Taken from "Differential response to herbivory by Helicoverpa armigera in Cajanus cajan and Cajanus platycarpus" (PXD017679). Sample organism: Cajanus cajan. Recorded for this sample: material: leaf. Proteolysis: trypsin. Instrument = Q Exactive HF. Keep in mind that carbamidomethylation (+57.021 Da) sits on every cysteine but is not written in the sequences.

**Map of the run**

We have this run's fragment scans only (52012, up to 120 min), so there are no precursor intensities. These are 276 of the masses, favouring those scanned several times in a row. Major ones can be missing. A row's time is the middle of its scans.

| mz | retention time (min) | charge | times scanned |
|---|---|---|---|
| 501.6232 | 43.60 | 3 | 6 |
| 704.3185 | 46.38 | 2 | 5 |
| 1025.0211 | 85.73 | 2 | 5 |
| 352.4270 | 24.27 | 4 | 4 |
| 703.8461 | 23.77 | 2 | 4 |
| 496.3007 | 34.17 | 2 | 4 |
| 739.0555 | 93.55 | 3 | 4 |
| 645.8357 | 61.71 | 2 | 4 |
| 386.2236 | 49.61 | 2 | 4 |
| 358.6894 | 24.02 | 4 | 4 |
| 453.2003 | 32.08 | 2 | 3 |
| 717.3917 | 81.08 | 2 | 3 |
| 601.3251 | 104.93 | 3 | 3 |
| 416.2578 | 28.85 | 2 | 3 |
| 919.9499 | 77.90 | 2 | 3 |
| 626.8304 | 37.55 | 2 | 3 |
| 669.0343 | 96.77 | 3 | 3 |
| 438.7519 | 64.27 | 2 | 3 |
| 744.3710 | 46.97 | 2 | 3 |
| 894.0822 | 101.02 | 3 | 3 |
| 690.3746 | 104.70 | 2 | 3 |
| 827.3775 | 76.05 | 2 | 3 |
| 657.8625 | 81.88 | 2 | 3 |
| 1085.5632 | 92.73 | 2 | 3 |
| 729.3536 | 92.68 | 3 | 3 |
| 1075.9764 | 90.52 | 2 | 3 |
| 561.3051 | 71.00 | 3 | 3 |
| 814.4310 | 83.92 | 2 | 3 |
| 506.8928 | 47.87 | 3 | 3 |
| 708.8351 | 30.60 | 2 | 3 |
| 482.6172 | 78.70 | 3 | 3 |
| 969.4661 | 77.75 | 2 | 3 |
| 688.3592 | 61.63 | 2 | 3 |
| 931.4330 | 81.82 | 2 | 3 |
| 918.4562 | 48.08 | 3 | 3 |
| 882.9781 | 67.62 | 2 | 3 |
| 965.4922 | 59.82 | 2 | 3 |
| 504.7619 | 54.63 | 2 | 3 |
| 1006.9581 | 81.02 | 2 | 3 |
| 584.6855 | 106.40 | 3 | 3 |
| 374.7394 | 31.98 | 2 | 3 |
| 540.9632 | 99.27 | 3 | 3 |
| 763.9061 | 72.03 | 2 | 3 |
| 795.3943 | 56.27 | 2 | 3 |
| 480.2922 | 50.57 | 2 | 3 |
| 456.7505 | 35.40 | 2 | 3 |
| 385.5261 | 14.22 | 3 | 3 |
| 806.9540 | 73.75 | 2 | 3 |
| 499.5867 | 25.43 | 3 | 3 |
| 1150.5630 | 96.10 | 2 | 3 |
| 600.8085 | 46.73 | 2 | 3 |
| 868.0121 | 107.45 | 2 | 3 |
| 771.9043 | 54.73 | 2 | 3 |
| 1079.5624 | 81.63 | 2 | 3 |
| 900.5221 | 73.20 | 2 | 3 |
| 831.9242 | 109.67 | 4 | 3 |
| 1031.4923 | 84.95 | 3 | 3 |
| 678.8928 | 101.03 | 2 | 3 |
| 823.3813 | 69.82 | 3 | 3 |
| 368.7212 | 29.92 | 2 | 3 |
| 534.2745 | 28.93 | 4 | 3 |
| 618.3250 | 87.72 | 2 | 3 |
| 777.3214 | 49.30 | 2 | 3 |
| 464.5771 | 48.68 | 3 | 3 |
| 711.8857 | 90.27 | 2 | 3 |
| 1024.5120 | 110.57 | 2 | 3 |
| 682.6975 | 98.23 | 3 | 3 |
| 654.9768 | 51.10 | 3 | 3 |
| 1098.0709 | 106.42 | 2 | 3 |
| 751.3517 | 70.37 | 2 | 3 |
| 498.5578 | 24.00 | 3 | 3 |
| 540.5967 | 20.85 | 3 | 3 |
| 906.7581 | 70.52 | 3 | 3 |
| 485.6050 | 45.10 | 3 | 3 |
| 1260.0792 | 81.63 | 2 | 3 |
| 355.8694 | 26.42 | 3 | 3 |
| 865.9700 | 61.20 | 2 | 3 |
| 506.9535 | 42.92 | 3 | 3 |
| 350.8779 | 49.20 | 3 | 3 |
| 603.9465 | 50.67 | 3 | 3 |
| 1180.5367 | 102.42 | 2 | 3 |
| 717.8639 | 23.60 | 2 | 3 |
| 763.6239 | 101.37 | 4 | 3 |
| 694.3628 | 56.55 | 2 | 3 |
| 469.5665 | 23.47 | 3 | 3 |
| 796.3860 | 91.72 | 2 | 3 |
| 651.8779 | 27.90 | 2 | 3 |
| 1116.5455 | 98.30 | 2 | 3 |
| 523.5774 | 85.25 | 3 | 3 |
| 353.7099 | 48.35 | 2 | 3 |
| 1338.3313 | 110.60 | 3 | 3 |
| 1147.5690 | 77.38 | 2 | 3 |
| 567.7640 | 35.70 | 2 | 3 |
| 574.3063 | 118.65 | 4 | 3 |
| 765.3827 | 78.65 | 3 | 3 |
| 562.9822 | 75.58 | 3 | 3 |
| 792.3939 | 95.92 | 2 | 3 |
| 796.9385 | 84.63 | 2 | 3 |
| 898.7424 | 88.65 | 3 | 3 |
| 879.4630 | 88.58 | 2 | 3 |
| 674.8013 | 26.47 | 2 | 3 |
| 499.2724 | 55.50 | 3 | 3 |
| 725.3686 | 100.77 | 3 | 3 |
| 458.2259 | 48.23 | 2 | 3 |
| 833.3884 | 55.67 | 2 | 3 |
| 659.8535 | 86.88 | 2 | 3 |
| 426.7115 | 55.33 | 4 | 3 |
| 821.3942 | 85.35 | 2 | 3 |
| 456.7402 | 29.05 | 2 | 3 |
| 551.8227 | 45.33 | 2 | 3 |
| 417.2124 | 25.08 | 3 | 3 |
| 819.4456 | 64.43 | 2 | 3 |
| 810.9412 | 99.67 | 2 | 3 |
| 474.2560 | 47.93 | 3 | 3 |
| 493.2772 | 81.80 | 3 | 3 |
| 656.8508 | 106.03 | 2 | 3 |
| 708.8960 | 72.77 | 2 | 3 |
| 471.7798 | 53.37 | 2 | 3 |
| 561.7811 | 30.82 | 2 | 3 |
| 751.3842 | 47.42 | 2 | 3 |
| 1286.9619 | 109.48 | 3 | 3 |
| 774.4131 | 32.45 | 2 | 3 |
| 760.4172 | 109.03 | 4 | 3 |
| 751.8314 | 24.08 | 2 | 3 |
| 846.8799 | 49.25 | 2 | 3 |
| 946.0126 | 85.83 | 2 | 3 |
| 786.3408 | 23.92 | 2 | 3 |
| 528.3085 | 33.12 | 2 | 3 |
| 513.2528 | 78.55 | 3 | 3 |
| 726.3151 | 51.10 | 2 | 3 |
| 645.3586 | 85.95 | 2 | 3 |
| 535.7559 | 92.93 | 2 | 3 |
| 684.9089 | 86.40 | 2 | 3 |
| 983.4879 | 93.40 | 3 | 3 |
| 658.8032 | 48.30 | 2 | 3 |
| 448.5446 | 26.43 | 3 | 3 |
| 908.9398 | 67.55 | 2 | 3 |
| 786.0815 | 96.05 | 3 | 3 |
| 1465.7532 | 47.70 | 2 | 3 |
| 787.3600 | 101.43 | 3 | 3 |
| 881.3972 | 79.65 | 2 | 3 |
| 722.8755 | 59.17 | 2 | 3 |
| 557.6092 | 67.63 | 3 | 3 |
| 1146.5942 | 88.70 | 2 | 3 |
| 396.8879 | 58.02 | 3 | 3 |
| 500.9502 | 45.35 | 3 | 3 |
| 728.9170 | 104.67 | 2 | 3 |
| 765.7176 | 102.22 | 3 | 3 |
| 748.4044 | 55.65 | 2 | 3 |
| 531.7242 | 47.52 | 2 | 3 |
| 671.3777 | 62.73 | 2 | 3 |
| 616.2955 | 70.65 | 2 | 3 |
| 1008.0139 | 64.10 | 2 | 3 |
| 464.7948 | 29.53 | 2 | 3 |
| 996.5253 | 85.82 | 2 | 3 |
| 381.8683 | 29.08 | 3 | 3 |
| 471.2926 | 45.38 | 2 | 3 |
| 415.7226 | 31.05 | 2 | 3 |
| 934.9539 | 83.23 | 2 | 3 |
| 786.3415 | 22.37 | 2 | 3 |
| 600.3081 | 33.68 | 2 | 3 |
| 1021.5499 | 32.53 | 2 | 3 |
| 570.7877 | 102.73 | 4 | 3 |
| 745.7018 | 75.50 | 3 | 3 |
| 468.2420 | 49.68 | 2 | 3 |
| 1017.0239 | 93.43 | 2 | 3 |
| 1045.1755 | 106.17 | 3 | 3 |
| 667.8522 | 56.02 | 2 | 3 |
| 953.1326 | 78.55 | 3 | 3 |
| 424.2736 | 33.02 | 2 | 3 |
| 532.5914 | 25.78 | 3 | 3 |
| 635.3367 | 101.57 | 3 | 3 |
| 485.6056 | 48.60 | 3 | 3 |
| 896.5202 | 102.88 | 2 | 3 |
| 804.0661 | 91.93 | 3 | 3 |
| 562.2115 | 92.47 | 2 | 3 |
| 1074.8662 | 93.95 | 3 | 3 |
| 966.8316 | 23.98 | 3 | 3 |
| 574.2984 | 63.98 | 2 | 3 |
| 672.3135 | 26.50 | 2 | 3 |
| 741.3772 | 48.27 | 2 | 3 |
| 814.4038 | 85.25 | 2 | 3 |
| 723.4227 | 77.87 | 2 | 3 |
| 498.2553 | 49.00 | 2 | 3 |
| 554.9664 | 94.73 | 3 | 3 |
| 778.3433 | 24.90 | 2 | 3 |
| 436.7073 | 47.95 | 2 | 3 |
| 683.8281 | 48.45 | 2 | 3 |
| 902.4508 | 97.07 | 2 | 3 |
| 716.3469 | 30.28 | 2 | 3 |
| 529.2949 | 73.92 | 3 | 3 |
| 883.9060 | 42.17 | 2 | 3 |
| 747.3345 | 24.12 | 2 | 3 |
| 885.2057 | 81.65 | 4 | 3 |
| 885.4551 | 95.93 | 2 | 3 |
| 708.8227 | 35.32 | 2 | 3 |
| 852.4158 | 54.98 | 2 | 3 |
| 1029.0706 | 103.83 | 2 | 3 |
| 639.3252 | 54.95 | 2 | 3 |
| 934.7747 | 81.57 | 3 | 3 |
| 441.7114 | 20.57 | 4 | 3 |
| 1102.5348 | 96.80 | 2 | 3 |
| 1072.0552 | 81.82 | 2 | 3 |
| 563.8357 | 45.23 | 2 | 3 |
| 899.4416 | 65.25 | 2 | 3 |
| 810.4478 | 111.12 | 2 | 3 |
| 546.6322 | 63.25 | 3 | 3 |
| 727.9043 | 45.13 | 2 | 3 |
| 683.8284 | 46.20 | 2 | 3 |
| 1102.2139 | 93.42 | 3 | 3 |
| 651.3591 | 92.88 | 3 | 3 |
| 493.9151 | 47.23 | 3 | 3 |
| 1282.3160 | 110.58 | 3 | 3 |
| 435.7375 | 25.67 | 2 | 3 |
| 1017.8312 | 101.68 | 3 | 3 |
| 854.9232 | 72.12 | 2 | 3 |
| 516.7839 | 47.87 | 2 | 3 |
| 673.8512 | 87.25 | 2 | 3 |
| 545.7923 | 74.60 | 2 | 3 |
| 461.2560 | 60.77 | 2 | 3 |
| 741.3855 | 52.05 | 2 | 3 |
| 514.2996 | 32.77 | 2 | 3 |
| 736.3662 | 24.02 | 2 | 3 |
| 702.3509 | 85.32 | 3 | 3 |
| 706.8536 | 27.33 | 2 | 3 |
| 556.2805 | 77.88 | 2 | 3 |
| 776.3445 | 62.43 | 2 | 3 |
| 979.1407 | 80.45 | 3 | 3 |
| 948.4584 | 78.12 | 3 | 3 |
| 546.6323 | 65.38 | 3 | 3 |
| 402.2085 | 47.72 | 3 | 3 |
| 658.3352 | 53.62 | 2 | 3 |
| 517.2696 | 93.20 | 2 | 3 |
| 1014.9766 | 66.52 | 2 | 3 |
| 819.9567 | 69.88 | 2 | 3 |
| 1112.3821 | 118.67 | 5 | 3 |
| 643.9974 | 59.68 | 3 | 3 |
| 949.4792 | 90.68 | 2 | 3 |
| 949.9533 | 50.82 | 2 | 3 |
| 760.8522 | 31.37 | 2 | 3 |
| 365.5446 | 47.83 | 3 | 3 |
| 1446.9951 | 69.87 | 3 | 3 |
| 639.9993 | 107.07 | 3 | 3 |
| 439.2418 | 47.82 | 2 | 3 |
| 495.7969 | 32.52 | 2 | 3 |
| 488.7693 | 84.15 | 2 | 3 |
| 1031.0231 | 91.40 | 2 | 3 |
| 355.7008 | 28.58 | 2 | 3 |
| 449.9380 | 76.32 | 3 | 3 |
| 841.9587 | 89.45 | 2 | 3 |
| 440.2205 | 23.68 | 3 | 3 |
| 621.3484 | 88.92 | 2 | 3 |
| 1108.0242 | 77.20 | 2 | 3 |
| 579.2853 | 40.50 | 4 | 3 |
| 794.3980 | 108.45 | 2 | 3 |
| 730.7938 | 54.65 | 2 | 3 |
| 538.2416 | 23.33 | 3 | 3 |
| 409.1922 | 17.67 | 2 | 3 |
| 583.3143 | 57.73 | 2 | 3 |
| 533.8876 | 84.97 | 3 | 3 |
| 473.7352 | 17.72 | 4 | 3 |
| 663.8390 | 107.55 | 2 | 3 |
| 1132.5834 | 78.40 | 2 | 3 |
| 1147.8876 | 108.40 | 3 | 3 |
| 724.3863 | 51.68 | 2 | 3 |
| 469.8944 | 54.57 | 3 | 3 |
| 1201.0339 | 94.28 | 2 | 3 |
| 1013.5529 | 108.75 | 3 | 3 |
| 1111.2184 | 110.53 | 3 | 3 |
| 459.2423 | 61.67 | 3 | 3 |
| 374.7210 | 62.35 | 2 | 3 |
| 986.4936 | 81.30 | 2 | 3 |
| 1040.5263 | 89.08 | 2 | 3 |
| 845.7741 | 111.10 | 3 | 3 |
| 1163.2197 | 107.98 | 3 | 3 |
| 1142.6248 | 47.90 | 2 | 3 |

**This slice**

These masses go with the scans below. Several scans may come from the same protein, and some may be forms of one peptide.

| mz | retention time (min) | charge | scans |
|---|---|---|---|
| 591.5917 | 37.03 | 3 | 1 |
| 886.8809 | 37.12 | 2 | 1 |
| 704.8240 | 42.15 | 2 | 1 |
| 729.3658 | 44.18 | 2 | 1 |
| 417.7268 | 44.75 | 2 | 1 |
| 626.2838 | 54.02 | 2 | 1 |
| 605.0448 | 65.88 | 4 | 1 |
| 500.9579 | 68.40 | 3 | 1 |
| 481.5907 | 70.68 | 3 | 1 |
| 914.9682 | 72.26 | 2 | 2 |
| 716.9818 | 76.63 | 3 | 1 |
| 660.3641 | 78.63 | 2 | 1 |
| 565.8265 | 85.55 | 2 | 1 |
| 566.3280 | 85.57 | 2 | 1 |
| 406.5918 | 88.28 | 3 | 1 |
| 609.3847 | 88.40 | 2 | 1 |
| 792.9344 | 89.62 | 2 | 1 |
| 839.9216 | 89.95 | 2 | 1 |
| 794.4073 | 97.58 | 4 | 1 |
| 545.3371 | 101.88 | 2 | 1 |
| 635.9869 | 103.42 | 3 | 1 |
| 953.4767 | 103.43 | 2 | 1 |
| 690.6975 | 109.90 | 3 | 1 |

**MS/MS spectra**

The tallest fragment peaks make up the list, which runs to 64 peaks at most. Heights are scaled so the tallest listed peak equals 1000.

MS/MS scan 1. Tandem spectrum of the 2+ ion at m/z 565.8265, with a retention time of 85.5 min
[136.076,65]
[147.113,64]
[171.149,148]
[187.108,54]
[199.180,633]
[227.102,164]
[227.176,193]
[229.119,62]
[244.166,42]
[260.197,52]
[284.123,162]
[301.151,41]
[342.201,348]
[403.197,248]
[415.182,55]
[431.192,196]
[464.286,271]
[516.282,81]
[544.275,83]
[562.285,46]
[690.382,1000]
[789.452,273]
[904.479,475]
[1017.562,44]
Labelled peaks:
- 690.382: y6
- 199.180: a2
- 904.479: y8
- 342.201: b3
- 789.452: y7
- 464.286: y4
- 431.192: internal PEGF
- 227.176: b2
- 227.102: internal PE
- 284.123: internal PEG
- 544.275: internal PEGFL
- 147.113: y1
- 229.119: internal LD
- 260.197: y2
- 1017.562: y9
Proposed peptide: ILDVPEGFLK, almost certain

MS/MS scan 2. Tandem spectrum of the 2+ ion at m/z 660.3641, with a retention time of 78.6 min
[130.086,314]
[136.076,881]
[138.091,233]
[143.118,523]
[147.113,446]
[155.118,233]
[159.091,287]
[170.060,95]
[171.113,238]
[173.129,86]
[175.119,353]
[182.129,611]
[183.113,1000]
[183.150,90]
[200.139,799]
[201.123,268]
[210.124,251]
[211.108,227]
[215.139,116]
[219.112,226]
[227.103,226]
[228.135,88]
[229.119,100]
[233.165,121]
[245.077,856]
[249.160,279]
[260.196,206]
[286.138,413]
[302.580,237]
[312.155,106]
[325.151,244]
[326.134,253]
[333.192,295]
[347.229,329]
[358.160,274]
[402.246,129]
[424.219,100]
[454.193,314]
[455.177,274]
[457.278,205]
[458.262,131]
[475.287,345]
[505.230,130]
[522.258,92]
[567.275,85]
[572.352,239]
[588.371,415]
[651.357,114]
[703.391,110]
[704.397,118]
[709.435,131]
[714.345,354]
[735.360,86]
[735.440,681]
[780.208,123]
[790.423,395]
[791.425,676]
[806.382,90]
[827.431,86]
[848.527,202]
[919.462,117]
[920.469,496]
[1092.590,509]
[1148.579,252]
Labelled peaks:
- 200.139: a2
- 735.440: y6
- 1092.590: y9
- 147.113: y1
- 588.371: y5
- 714.345: b6-H2O
- 475.287: y4
- 347.229: y3
- 454.193: b4-H2O
- 130.086: y1-NH3
- 358.160: internal DEI
- 455.177: b4-NH3
- 326.134: b3-NH3
- 210.124: b2-H2O
- 325.151: b3-H2O
- 211.108: b2-NH3
- 260.196: y2
- 457.278: y4-H2O
- 848.527: y7
- 458.262: y4-NH3
- 505.230: internal DEIF
- 651.357: p-H2O²⁺
- 228.135: b2
- 827.431: b7-H2O
- 567.275: b5-H2O
Proposed peptide: QVDEIFIQSIK, almost certain

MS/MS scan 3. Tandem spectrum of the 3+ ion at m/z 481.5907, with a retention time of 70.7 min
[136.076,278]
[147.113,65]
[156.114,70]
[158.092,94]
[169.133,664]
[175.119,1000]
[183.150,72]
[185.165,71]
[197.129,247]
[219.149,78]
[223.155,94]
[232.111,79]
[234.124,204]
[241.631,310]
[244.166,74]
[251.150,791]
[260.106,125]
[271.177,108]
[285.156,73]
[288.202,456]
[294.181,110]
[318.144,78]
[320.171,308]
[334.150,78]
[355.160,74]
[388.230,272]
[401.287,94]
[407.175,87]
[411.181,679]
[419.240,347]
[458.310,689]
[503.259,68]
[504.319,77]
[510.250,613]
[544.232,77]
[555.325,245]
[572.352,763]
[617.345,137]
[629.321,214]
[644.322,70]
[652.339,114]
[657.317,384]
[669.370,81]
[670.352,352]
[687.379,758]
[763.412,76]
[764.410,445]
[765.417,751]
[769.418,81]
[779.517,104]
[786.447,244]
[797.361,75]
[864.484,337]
Labelled peaks:
- 175.119: y1
- 251.150: b2
- 572.352: y5
- 687.379: y6
- 458.310: y4
- 411.181: b3
- 510.250: b4
- 288.202: y2
- 657.317: b5
- 670.352: y6-NH3
- 555.325: y5-NH3
- 786.447: y7
- 629.321: a5
- 260.106: internal CV
- 271.177: y2-NH3
- 223.155: a2
- 401.287: y3
- 158.092: y1-NH3
- 407.175: internal CVF
- 769.418: y7-NH3
- 669.370: y6-H2O
- 232.111: internal CV-CO
- 544.232: internal HCVF
- 285.156: internal NGL
Proposed peptide: LHCVFVDNGLLR, almost certain

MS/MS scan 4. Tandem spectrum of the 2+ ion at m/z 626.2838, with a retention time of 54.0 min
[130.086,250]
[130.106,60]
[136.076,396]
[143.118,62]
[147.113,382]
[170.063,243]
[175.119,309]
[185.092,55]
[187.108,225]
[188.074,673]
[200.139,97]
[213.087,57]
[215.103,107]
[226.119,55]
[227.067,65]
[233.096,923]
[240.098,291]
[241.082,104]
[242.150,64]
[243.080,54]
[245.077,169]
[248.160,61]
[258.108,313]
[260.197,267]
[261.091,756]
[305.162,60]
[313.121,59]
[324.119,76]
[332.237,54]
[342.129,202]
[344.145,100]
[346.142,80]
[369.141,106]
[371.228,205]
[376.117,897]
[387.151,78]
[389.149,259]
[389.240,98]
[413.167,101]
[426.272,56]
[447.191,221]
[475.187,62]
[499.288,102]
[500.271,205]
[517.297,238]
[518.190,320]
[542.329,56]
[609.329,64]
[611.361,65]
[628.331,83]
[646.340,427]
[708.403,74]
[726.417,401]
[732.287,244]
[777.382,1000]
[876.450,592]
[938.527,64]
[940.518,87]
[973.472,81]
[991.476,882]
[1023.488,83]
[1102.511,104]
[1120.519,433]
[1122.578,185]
Labelled peaks:
- 777.382: y6
- 233.096: a2
- 376.117: b3
- 991.476: y8
- 261.091: b2
- 876.450: y7
- 1120.519: y9
- 646.340: y5
- 147.113: y1
- 518.190: internal MEQE
- 258.108: internal EQ
- 240.098: internal EQ-H2O
- 260.197: y2
- 389.149: internal MEQ
- 130.086: y1-NH3
- 517.297: y4
- 187.108: internal DV-CO
- 447.191: a4
- 500.271: y4-NH3
- 371.228: y3-H2O
- 245.077: internal ED
- 215.103: internal DV
- 369.141: internal EQE-H2O
- 1102.511: y9-H2O
- 499.288: y4-H2O
- 344.145: internal EDV
- 389.240: y3
- 628.331: y5-H2O
- 973.472: y8-H2O
- 346.142: internal DVM
- 387.151: internal EQE
- 227.067: internal ED-H2O
- 475.187: b4
- 243.080: b2-H2O
Proposed peptide: MEDVMEQEIK, almost certain

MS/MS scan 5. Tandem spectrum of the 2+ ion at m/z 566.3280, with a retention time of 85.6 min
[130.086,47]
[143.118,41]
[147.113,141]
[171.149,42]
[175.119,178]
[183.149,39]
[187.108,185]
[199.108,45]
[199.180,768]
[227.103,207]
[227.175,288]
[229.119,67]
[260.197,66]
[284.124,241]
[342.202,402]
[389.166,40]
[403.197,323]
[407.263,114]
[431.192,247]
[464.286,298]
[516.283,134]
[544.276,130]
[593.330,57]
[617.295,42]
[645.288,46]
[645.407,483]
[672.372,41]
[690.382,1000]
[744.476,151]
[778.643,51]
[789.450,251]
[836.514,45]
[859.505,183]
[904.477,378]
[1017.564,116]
Labelled peaks:
- 690.382: y6
- 199.180: a2
- 342.202: b3
- 904.477: y8
- 464.286: y4
- 227.175: b2
- 789.450: y7
- 431.192: internal PEGF
- 284.124: internal PEG
- 227.103: internal PE
- 147.113: y1
- 544.276: internal PEGFL
- 1017.564: y9
- 407.263: y3
- 229.119: internal LD
- 260.197: y2
- 593.330: y5
- 130.086: y1-NH3
- 199.108: internal PE-CO
- 672.372: y6-H2O
Proposed peptide: ILDVPEGFLK at M+1, almost certain

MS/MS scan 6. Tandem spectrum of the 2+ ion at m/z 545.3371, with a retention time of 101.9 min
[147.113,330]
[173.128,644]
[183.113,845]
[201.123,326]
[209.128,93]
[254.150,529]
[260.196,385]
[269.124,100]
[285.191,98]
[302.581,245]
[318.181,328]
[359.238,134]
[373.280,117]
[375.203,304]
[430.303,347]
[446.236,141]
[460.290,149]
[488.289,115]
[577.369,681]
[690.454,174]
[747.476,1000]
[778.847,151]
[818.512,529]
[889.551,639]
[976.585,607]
Labelled peaks:
- 747.476: y7
- 183.113: b2-H2O
- 577.369: y5
- 173.128: a2
- 889.551: y9
- 976.585: y10
- 254.150: b3-H2O
- 818.512: y8
- 260.196: y2
- 430.303: y4
- 147.113: y1
- 318.181: internal GIF
- 201.123: b2
- 375.203: internal GIFG
- 690.454: y6
- 373.280: y3
Proposed peptide: LSAAGIFGILK, almost certain

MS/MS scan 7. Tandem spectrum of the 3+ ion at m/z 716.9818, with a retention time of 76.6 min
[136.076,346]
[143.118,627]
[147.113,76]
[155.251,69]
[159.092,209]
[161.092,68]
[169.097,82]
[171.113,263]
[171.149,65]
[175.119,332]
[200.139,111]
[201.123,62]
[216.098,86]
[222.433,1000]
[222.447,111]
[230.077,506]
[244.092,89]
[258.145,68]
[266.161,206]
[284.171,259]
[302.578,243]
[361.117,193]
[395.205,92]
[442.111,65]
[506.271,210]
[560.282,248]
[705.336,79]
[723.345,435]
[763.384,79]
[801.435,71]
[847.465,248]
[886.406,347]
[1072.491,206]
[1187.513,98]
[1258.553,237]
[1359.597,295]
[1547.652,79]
Labelled peaks:
- 143.118: a2
- 723.345: y5
- 886.406: y6
- 136.076: imm Y
- 1359.597: y10
- 171.113: b2
- 284.171: y2
- 560.282: y4
- 1258.553: y9
- 159.092: imm W
- 1072.491: y7
- 266.161: y2-H2O
- 1187.513: y8
- 395.205: y3-H2O
- 244.092: internal QD
- 216.098: internal SQ
- 1547.652: y12
- 705.336: y5-H2O
- 147.113: y1
- 201.123: internal VT
Proposed peptide: AVTSQDGMTADWYYFEHK, almost certain

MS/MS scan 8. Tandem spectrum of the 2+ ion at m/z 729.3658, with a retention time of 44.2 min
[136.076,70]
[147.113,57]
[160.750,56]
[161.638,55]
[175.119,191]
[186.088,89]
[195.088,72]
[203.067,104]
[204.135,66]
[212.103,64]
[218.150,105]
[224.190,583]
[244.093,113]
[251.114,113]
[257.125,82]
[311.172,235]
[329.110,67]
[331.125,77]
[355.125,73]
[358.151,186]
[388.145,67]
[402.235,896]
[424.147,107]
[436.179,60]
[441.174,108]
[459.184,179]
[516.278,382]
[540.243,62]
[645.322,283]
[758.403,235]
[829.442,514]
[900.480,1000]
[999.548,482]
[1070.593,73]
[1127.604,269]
Labelled peaks:
- 900.480: y9
- 402.235: y4
- 829.442: y8
- 999.548: y10
- 516.278: y5
- 645.322: y6
- 1127.604: y12
- 758.403: y7
- 459.184: b5
- 244.093: internal DQ
- 441.174: b5-H2O
- 218.150: y2
- 203.067: b2
- 186.088: internal QG
- 257.125: internal QGA
- 331.125: b3
- 1070.593: y11
- 388.145: b4
- 212.103: internal NP
- 540.243: b6-H2O
- 147.113: y1
Proposed peptide: SDQGAVAAIENPSAK, almost certain

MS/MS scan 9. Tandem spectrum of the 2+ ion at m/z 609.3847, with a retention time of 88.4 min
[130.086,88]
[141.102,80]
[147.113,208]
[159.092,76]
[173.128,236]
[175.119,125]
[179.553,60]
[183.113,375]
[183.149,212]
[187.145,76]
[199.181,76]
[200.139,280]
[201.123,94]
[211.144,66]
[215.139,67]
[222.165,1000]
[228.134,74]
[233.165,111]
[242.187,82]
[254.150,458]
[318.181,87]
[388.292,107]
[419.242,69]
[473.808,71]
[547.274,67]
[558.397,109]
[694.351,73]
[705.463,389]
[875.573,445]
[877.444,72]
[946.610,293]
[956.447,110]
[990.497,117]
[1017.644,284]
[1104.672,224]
Relative to scan 6, this peptide measures about 128.10 Da heavier. Shared peaks include that scan's b2 and y1. Moved by the same mass: that scan's y2 to 388.292 (y3 here), y4 to 558.397 (y5 here), y5 to 705.463 (y6 here), y7 to 875.573 (y8 here), y8 to 946.610 (y9 here).
Labelled peaks:
- 254.150: b3-H2O
- 875.573: y8
- 705.463: y6
- 183.113: b2-H2O
- 946.610: y9
- 1017.644: y10
- 173.128: a2
- 1104.672: y11
- 147.113: y1
- 558.397: y5
- 388.292: y3
- 201.123: b2
- 130.086: y1-NH3
- 318.181: internal GIF
- 242.187: internal LK
- 473.808: y9²⁺
Proposed peptide: LSAAGIFGILKK, almost certain

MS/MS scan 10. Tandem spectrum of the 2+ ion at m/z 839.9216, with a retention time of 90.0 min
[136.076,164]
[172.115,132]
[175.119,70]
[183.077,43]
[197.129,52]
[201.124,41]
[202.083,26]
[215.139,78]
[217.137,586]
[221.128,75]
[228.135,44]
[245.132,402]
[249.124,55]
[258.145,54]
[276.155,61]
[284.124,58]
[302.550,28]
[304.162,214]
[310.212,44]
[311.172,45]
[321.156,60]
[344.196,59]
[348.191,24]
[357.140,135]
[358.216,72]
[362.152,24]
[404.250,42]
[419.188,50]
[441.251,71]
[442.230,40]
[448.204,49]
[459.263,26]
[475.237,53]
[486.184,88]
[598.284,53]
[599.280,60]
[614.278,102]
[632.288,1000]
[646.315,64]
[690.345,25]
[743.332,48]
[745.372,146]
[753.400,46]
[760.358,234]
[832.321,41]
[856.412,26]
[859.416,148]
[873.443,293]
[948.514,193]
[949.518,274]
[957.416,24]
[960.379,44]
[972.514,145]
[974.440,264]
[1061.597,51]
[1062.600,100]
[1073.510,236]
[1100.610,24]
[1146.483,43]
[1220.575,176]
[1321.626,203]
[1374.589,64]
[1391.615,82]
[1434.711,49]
Labelled peaks:
- 632.288: y6
- 217.137: a2
- 245.132: b2
- 974.440: y9
- 1073.510: y10
- 1321.626: y12
- 1220.575: y11
- 859.416: y8
- 745.372: y7
- 357.140: internal PSGD
- 614.278: y6-H2O
- 486.184: internal PSGDE
- 215.139: internal IT
- 221.128: internal TF-CO
- 358.216: b3
- 441.251: b4-H2O
- 276.155: y2
- 249.124: internal TF
- 258.145: y2-H2O
- 197.129: internal IT-H2O
- 448.204: y4
- 1434.711: y13
- 228.135: internal NL
- 442.230: internal VDNL
- 459.263: b4
- 348.191: internal TFV
- 957.416: y9-NH3
Proposed peptide: MLITFVDNLPSGDEK, almost certain

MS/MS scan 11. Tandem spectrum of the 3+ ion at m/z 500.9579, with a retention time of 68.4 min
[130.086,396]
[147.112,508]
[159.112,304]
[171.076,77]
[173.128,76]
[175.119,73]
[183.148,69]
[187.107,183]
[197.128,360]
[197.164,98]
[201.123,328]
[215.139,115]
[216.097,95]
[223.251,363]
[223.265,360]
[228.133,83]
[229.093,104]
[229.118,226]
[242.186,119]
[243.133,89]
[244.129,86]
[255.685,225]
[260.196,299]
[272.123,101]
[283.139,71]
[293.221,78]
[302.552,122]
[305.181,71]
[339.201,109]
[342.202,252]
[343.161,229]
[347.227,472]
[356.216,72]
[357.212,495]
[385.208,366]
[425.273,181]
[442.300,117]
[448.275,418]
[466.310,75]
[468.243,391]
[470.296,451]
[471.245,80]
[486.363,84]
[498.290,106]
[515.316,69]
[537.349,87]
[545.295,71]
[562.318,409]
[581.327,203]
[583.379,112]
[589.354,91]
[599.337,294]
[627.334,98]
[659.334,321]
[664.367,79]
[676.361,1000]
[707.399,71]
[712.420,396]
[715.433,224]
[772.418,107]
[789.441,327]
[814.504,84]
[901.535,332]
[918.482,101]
Labelled peaks:
- 676.361: y6
- 147.112: y1
- 357.212: b3
- 347.227: y3
- 470.296: b4
- 448.275: y4
- 562.318: y5
- 712.420: b6
- 130.086: y1-NH3
- 201.123: internal SL
- 789.441: y7
- 659.334: y6-NH3
- 260.196: y2
- 342.202: internal DIL
- 229.118: internal DI
- 242.186: b2
- 442.300: a4
- 215.139: internal LE-CO
- 583.379: b5
- 339.201: b3-H2O
- 772.418: y7-NH3
- 229.093: internal NN
- 918.482: y8
- 216.097: internal NT
- 243.133: internal LE
- 244.129: internal KD
- 228.133: internal IN
- 471.245: internal DILE
- 173.128: internal SL-CO
- 356.216: internal ILE
- 545.295: y5-NH3
Proposed peptide: LKDILEINNTSLK, almost certain

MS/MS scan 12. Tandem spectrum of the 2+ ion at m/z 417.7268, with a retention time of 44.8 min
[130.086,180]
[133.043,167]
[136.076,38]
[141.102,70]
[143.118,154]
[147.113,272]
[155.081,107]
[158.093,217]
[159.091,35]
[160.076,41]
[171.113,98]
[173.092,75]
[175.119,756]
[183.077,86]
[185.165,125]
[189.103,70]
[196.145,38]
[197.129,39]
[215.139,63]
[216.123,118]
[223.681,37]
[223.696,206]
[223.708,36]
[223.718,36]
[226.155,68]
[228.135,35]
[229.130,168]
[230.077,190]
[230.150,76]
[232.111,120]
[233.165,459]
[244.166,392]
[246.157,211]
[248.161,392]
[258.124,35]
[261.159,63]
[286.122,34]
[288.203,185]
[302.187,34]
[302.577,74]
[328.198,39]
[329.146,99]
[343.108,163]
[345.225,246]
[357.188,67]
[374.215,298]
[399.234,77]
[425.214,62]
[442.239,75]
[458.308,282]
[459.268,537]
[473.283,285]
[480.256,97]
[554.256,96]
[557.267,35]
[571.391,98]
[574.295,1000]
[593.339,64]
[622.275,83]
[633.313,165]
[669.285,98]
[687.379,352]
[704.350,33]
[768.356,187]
Labelled peaks:
- 574.295: y5
- 175.119: y1
- 459.268: y4
- 233.165: a2
- 687.379: y6
- 345.225: y3
- 158.093: y1-NH3
- 246.157: y2
- 230.077: internal DN
- 229.130: y2-NH3
- 143.118: internal VA-CO
- 329.146: internal DNV
- 171.113: internal VA
- 442.239: y4-NH3
- 261.159: b2
- 328.198: y3-NH3
- 557.267: y5-NH3
Proposed peptide: FLDNVAR, almost certain

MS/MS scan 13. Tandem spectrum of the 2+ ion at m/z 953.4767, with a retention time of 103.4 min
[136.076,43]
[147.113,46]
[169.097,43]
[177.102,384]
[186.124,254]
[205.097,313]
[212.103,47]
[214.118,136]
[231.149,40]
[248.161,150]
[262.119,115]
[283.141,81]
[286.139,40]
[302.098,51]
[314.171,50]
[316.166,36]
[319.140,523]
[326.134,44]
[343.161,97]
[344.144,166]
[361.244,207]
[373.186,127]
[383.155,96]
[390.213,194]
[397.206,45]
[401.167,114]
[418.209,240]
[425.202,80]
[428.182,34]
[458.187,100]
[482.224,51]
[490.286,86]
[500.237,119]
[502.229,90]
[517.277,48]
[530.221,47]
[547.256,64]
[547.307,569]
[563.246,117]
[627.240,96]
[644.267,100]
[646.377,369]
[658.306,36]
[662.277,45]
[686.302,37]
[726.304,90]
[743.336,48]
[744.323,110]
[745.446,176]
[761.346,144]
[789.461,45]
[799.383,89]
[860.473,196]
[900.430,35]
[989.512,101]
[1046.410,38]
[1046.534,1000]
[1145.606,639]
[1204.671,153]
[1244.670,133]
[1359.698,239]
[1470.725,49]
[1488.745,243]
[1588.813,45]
Labelled peaks:
- 1046.534: y10
- 1145.606: y11
- 547.307: y5
- 319.140: b3
- 177.102: a2
- 646.377: y6
- 205.097: b2
- 186.124: internal NV-CO
- 1488.745: y14
- 418.209: b4
- 1359.698: y13
- 361.244: y3
- 860.473: y8
- 390.213: a4
- 745.446: y7
- 344.144: internal VED
- 248.161: y2
- 761.346: b7
- 214.118: internal NV
- 1244.670: y12
- 262.119: internal FN
- 401.167: internal VGED
- 744.323: b7-NH3
- 989.512: y9
- 644.267: b6-H2O
- 458.187: internal NVED
- 343.161: internal NVE
- 490.286: y4
- 547.256: b5
- 302.098: internal GED
- 314.171: internal DVV
- 1470.725: y14-H2O
- 743.336: b7-H2O
- 530.221: b5-NH3
- 147.113: y1
- 662.277: b6
- 326.134: internal VED-H2O
- 286.139: internal VGE
Proposed peptide: GFNVEDVVGEDVVGELTK, almost certain

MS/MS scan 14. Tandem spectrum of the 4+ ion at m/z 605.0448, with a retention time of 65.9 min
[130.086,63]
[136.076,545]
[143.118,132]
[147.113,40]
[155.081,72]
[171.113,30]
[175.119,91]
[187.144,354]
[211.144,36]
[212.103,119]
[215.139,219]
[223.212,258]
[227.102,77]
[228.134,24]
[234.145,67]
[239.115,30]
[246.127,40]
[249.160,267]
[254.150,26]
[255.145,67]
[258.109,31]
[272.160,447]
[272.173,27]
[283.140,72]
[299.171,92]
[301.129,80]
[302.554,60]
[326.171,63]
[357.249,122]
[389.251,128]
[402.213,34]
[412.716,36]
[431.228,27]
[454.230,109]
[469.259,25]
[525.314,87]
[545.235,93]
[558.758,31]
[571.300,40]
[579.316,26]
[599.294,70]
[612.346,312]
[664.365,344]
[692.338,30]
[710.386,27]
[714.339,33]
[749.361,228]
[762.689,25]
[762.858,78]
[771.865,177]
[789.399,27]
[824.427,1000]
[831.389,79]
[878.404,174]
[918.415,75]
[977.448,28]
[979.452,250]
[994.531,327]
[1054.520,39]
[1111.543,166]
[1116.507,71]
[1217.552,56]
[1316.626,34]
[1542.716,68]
Labelled peaks:
- 136.076: imm Y
- 249.160: a2
- 979.452: y9
- 749.361: y7
- 771.865: y14²⁺
- 878.404: y8
- 389.251: y3
- 299.171: internal GLQ
- 175.119: y1
- 831.389: y15-H2O²⁺
- 762.858: y14-H2O²⁺
- 1116.507: y10
- 1542.716: y14
- 326.171: internal PEV
- 1217.552: y11
- 1316.626: y12
- 714.339: y19³⁺
- 558.758: y10²⁺
- 692.338: y6
- 977.448: y17-NH3²⁺
Proposed peptide: LYGLQYHPEVTHTEGGMDTLR, almost certain

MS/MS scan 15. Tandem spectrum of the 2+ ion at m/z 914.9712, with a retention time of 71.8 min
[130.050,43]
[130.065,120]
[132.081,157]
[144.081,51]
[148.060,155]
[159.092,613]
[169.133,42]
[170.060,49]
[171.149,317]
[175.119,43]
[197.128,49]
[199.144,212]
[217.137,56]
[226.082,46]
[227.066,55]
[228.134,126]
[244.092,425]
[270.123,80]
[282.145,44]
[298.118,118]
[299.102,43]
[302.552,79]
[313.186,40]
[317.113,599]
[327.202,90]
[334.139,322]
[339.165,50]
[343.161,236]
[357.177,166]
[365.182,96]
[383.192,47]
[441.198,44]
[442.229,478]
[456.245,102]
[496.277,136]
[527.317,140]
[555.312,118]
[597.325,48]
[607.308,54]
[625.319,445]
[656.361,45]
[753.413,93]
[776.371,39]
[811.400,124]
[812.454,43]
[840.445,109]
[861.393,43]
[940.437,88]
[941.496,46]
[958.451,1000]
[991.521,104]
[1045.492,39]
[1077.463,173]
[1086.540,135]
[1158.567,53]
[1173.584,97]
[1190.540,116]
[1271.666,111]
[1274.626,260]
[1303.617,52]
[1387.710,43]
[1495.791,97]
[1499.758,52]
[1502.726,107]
Labelled peaks:
- 958.451: y8
- 159.092: imm W
- 442.229: b4
- 625.319: internal PPSTIE
- 244.092: internal QD
- 334.139: y2
- 171.149: a2
- 1274.626: y11
- 343.161: internal VQD
- 199.144: b2
- 357.177: internal QDI
- 148.060: y1
- 527.317: a5
- 496.277: internal PPSTI
- 1086.540: y9
- 228.134: internal VQ
- 555.312: b5
- 1502.726: y13
- 456.245: internal VQDI
- 1495.791: b14
- 1173.584: y10
- 327.202: b3
- 940.437: y8-H2O
- 383.192: internal PPST
- 656.361: b6
- 282.145: internal PPS
- 130.050: y1-H2O
- 861.393: y7
- 1387.710: y12
- 313.186: internal SKP
Proposed peptide: VVQDITSKPPSTIEWE, almost certain

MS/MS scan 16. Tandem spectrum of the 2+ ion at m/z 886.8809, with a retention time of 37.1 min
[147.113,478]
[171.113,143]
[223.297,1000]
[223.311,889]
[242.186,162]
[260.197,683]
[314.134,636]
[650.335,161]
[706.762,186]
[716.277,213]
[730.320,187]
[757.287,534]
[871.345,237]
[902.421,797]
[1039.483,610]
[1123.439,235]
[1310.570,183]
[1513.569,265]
Labelled peaks:
- 902.421: y8
- 260.197: y2
- 314.134: b3
- 1039.483: y9
- 757.287: b14²⁺
- 147.113: y1
- 1513.569: b14
- 871.345: b8
- 1123.439: b10
- 716.277: b7-H2O
- 730.320: y13²⁺
- 1310.570: y12-H2O
- 242.186: y2-H2O
- 650.335: y6
- 171.113: a2
Proposed peptide: TPDMSAMHHDTSSDLK, highly likely

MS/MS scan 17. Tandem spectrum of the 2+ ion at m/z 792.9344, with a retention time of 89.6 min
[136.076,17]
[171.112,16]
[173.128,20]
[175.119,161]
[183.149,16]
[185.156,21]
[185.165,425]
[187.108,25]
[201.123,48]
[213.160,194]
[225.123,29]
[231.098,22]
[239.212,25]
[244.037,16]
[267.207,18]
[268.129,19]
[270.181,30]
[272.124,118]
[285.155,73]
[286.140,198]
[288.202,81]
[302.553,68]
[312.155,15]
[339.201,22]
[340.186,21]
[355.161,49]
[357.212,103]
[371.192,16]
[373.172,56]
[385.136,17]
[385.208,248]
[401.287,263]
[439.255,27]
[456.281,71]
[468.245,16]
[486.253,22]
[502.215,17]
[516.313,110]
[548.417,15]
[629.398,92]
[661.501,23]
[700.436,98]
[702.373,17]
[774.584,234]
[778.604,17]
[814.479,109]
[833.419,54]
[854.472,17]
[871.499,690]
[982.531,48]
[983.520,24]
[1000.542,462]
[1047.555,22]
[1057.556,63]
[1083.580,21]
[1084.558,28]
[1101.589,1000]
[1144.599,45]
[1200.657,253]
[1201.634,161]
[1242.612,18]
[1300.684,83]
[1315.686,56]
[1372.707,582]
Labelled peaks:
- 1101.589: y10
- 871.499: y8
- 1372.707: y13
- 1000.542: y9
- 185.165: a2
- 401.287: y3
- 1200.657: y11
- 385.208: b4
- 286.140: internal LGD
- 213.160: b2
- 175.119: y1
- 272.124: internal GDV
- 516.313: y4
- 814.479: y7
- 357.212: a4
- 700.436: y6
- 629.398: y5
- 288.202: y2
- 373.172: internal GDVT
- 1315.686: y12
- 201.123: internal VT
- 982.531: y9-H2O
- 270.181: b3
- 1084.558: y10-NH3
- 983.520: y9-NH3
- 231.098: internal TE
- 1083.580: y10-H2O
- 173.128: internal VT-CO
- 854.472: y8-NH3
- 171.112: internal LG
Proposed peptide: VLGDVTEGNALDILR, almost certain

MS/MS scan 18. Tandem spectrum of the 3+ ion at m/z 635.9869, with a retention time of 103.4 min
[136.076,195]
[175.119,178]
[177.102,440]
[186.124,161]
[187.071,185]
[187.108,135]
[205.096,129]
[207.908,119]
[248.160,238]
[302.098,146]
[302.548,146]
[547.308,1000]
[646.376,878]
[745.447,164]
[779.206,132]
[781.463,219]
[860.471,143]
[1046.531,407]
Same neutral mass as scan 13, in a different charge state and at about the same time. Recurring here: that scan's b2, y2, y5, y6, y7, y8 and y10.
Labelled peaks:
- 547.308: y5
- 646.376: y6
- 177.102: a2
- 1046.531: y10
- 248.160: y2
- 187.071: internal GE
- 745.447: y7
- 302.098: internal GED
- 860.471: y8
- 205.096: b2
Proposed peptide: GFNVEDVVGEDVVGELTK, highly likely

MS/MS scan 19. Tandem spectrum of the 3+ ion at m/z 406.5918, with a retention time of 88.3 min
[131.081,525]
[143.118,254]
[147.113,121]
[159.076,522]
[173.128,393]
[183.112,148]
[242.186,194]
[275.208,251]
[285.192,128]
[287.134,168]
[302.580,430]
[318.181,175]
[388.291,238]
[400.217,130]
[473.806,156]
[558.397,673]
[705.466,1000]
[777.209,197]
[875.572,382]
The same neutral mass as scan 9, in a different charge state and at about the same time. Shared peaks include that scan's y1, y3, y5, y6, y8 and y9²⁺.
Labelled peaks:
- 705.466: y6
- 558.397: y5
- 131.081: internal SA-CO
- 159.076: internal SA
- 173.128: a2
- 875.572: y8
- 275.208: y2
- 388.291: y3
- 242.186: internal LK
- 318.181: internal GIF
- 287.134: internal SAAG
- 473.806: y9²⁺
- 183.112: b2-H2O
- 400.217: b5
- 147.113: y1
Proposed peptide: LSAAGIFGILKK, almost certain

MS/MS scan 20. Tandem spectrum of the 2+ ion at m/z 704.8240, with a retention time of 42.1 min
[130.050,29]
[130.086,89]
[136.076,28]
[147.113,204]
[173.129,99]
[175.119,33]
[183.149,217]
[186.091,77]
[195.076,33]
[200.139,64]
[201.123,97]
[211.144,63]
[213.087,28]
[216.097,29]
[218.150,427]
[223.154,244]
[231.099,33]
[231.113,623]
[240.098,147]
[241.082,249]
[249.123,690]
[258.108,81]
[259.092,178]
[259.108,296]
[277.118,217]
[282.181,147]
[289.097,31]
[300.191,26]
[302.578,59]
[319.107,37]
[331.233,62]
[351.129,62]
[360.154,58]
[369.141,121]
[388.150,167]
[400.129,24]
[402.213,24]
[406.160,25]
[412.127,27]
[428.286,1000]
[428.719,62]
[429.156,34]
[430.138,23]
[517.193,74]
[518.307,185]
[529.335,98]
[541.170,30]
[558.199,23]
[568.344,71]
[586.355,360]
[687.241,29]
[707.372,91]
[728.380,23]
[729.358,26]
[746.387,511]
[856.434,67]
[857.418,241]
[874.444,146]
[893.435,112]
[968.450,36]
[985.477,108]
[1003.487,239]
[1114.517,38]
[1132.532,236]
Labelled peaks:
- 428.286: y4
- 249.123: a2
- 746.387: y7
- 218.150: y2
- 586.355: y6
- 259.108: b2-H2O
- 241.082: internal EE-H2O
- 857.418: y8-NH3
- 1003.487: y9
- 1132.532: y10
- 183.149: internal PI-CO
- 277.118: b2
- 147.113: y1
- 259.092: internal EE
- 388.150: b3-H2O
- 282.181: internal PIA
- 240.098: internal EQ-H2O
- 874.444: y8
- 985.477: y9-H2O
- 529.335: y5
- 201.123: y2-NH3
- 130.086: y1-NH3
- 258.108: internal EQ
- 517.193: b4-H2O
- 568.344: y6-H2O
- 856.434: y8-H2O
- 200.139: y2-H2O
- 211.144: internal PI
- 428.719: y8-H2O²⁺
- 331.233: y3
- 1114.517: y10-H2O
- 319.107: internal CGT
- 231.099: internal EE-CO
- 289.097: internal QC
- 729.358: y7-NH3
- 406.160: b3
- 728.380: y7-H2O
Proposed peptide: EFEEQCGTPIAK, almost certain

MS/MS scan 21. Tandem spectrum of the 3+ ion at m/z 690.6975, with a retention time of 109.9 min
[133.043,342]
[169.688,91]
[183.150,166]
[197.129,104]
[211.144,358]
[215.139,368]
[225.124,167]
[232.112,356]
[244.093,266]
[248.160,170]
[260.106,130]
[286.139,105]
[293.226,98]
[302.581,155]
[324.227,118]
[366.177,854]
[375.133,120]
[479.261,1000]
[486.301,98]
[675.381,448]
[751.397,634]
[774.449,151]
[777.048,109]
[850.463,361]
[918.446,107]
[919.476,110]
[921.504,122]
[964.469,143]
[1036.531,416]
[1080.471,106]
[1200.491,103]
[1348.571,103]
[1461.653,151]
Labelled peaks:
- 479.261: b4
- 366.177: b3
- 751.397: y6
- 675.381: b6
- 1036.531: y9
- 215.139: internal LT
- 850.463: y7
- 211.144: internal LP
- 232.112: internal VC-CO
- 133.043: imm C(cam)
- 244.093: internal DQ
- 248.160: y2
- 183.150: internal LP-CO
- 774.449: b7
- 260.106: internal VC
- 921.504: y8
- 375.133: internal CVD
- 286.139: internal VDA
- 197.129: internal PV
Proposed peptide: DLHLPVVCVDAVDQFLTK at M+1, almost certain

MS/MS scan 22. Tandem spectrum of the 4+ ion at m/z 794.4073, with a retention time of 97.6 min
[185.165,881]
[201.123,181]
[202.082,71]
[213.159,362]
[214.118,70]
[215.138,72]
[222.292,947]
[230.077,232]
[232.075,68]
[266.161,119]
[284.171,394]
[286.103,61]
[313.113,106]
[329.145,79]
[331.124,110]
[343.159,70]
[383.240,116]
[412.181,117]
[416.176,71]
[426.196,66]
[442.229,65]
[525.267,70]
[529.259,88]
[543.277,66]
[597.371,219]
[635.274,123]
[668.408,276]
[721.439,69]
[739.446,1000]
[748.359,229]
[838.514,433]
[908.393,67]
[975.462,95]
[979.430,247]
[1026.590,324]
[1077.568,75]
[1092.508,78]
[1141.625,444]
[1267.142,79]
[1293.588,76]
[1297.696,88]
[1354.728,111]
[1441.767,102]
Labelled peaks:
- 739.446: y7
- 185.165: a2
- 1141.625: y11
- 838.514: y8
- 284.171: y2
- 213.159: b2
- 1026.590: y10
- 668.408: y6
- 230.077: internal ND
- 597.371: y5
- 201.123: internal TV
- 266.161: y2-H2O
- 383.240: y3
- 1354.728: y14
- 331.124: internal NDT
- 313.113: internal NDT-H2O
- 1441.767: y15
- 329.145: internal GGVD
- 1267.142: y25²⁺
- 215.138: internal TL
- 202.082: internal SGG
- 214.118: internal GGV
- 525.267: b5-H2O
- 343.159: internal IND
- 721.439: y7-H2O
- 232.075: internal CA
- 543.277: b5
- 442.229: b4
Proposed peptide: VINDTVGPDEHVICALSGGVDSTVAATLVHK, almost certain

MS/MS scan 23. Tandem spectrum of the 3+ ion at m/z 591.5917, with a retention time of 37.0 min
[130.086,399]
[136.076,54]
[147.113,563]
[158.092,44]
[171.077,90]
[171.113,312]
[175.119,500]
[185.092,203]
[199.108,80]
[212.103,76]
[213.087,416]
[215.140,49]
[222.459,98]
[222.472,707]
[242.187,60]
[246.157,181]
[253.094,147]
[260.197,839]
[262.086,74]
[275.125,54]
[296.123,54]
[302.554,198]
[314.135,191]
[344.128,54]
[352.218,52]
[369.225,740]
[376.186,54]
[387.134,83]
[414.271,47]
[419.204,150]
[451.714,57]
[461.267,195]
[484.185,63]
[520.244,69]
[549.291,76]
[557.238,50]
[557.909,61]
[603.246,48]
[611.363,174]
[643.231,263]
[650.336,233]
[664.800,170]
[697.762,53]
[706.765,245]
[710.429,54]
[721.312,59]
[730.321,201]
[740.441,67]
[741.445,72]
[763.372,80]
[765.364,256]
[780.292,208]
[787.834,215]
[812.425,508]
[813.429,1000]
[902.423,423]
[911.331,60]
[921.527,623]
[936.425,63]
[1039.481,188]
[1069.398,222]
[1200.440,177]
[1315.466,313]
The same neutral mass as scan 16, at another charge and at about the same time. The peaks in common include that scan's b3, y1, y2, y6, y8, y9 and y13²⁺.
Labelled peaks:
- 260.197: y2
- 147.113: y1
- 902.423: y8
- 130.086: y1-NH3
- 171.113: a2
- 765.364: y7
- 650.336: y6
- 787.834: y14²⁺
- 730.321: y13²⁺
- 314.135: b3
- 1039.481: y9
- 664.800: y12²⁺
- 199.108: b2
- 549.291: y5
- 520.244: y9²⁺
- 557.909: y15³⁺
- 242.187: y2-H2O
- 721.312: y13-H2O²⁺
- 451.714: y8²⁺
- 344.128: internal PDM
- 296.123: b3-H2O
- 603.246: b6
Proposed peptide: TPDMSAMHHDTSSDLK, almost certain

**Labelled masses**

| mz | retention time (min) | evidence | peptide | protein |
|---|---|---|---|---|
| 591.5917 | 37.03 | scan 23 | TPDMSAMHHDTSSDLK | Phosphotransferase (A0A151T2X4) |
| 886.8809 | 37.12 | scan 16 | TPDMSAMHHDTSSDLK | Phosphotransferase (A0A151T2X4) |
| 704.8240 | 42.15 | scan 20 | EFEEQCGTPIAK | Phosphotransferase (A0A151T2X4) |
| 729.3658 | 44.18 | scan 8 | SDQGAVAAIENPSAK | GMP synthase [glutamine-hydrolyzing] (A0A151TF62) |
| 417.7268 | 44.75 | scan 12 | FLDNVAR | GMP synthase [glutamine-hydrolyzing] (A0A151TF62) |
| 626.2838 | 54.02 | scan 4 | MEDVMEQEIK | GMP synthase [glutamine-hydrolyzing] (A0A151TF62) |
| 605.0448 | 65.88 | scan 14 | LYGLQYHPEVTHTEGGMDTLR | GMP synthase [glutamine-hydrolyzing] (A0A151TF62) |
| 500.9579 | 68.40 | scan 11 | LKDILEINNTSLK | Phosphotransferase (A0A151T2X4) |
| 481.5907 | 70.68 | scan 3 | LHCVFVDNGLLR | GMP synthase [glutamine-hydrolyzing] (A0A151TF62) |
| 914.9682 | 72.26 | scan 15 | VVQDITSKPPSTIEWE | GMP synthase [glutamine-hydrolyzing] (A0A151TF62) |
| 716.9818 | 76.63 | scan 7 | AVTSQDGMTADWYYFEHK | GMP synthase [glutamine-hydrolyzing] (A0A151TF62) |
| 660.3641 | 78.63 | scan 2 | QVDEIFIQSIK | GMP synthase [glutamine-hydrolyzing] (A0A151TF62) |
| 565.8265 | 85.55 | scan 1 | ILDVPEGFLK | GMP synthase [glutamine-hydrolyzing] (A0A151TF62) |
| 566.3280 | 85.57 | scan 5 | ILDVPEGFLK at M+1 | GMP synthase [glutamine-hydrolyzing] (A0A151TF62) |
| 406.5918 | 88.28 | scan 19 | LSAAGIFGILKK | Phosphotransferase (A0A151T2X4) |
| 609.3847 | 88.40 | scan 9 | LSAAGIFGILKK | Phosphotransferase (A0A151T2X4) |
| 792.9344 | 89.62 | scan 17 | VLGDVTEGNALDILR | GMP synthase [glutamine-hydrolyzing] (A0A151TF62) |
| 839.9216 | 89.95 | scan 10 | MLITFVDNLPSGDEK | Phosphotransferase (A0A151T2X4) |
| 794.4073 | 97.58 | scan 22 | VINDTVGPDEHVICALSGGVDSTVAATLVHK | GMP synthase [glutamine-hydrolyzing] (A0A151TF62) |
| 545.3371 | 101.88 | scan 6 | LSAAGIFGILK | Phosphotransferase (A0A151T2X4) |
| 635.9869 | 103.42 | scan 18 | GFNVEDVVGEDVVGELTK | Phosphotransferase (A0A151T2X4) |
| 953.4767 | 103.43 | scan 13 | GFNVEDVVGEDVVGELTK | Phosphotransferase (A0A151T2X4) |
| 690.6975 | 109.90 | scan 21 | DLHLPVVCVDAVDQFLTK at M+1 | GMP synthase [glutamine-hydrolyzing] (A0A151TF62) |

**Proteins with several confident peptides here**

- Scans 1, 2, 3, 4, 5, 7, 8, 12, 14, 15, 17, 21 and 22: 12 peptides of GMP synthase [glutamine-hydrolyzing] (KK1_011888, A0A151TF62). These scans cover residues 155-190, 205-245, 251-262, 276-293, 394-403, 416-441, 479-503 and 515-530 of its 530 residues.
- Scans 6, 9, 10, 11, 13, 16, 18, 19, 20 and 23: 7 peptides of Phosphotransferase (KK1_015867, A0A151T2X4). These scans cover residues 43-54, 80-94, 196-213, 357-372, 378-390 and 409-420 of its 498 residues.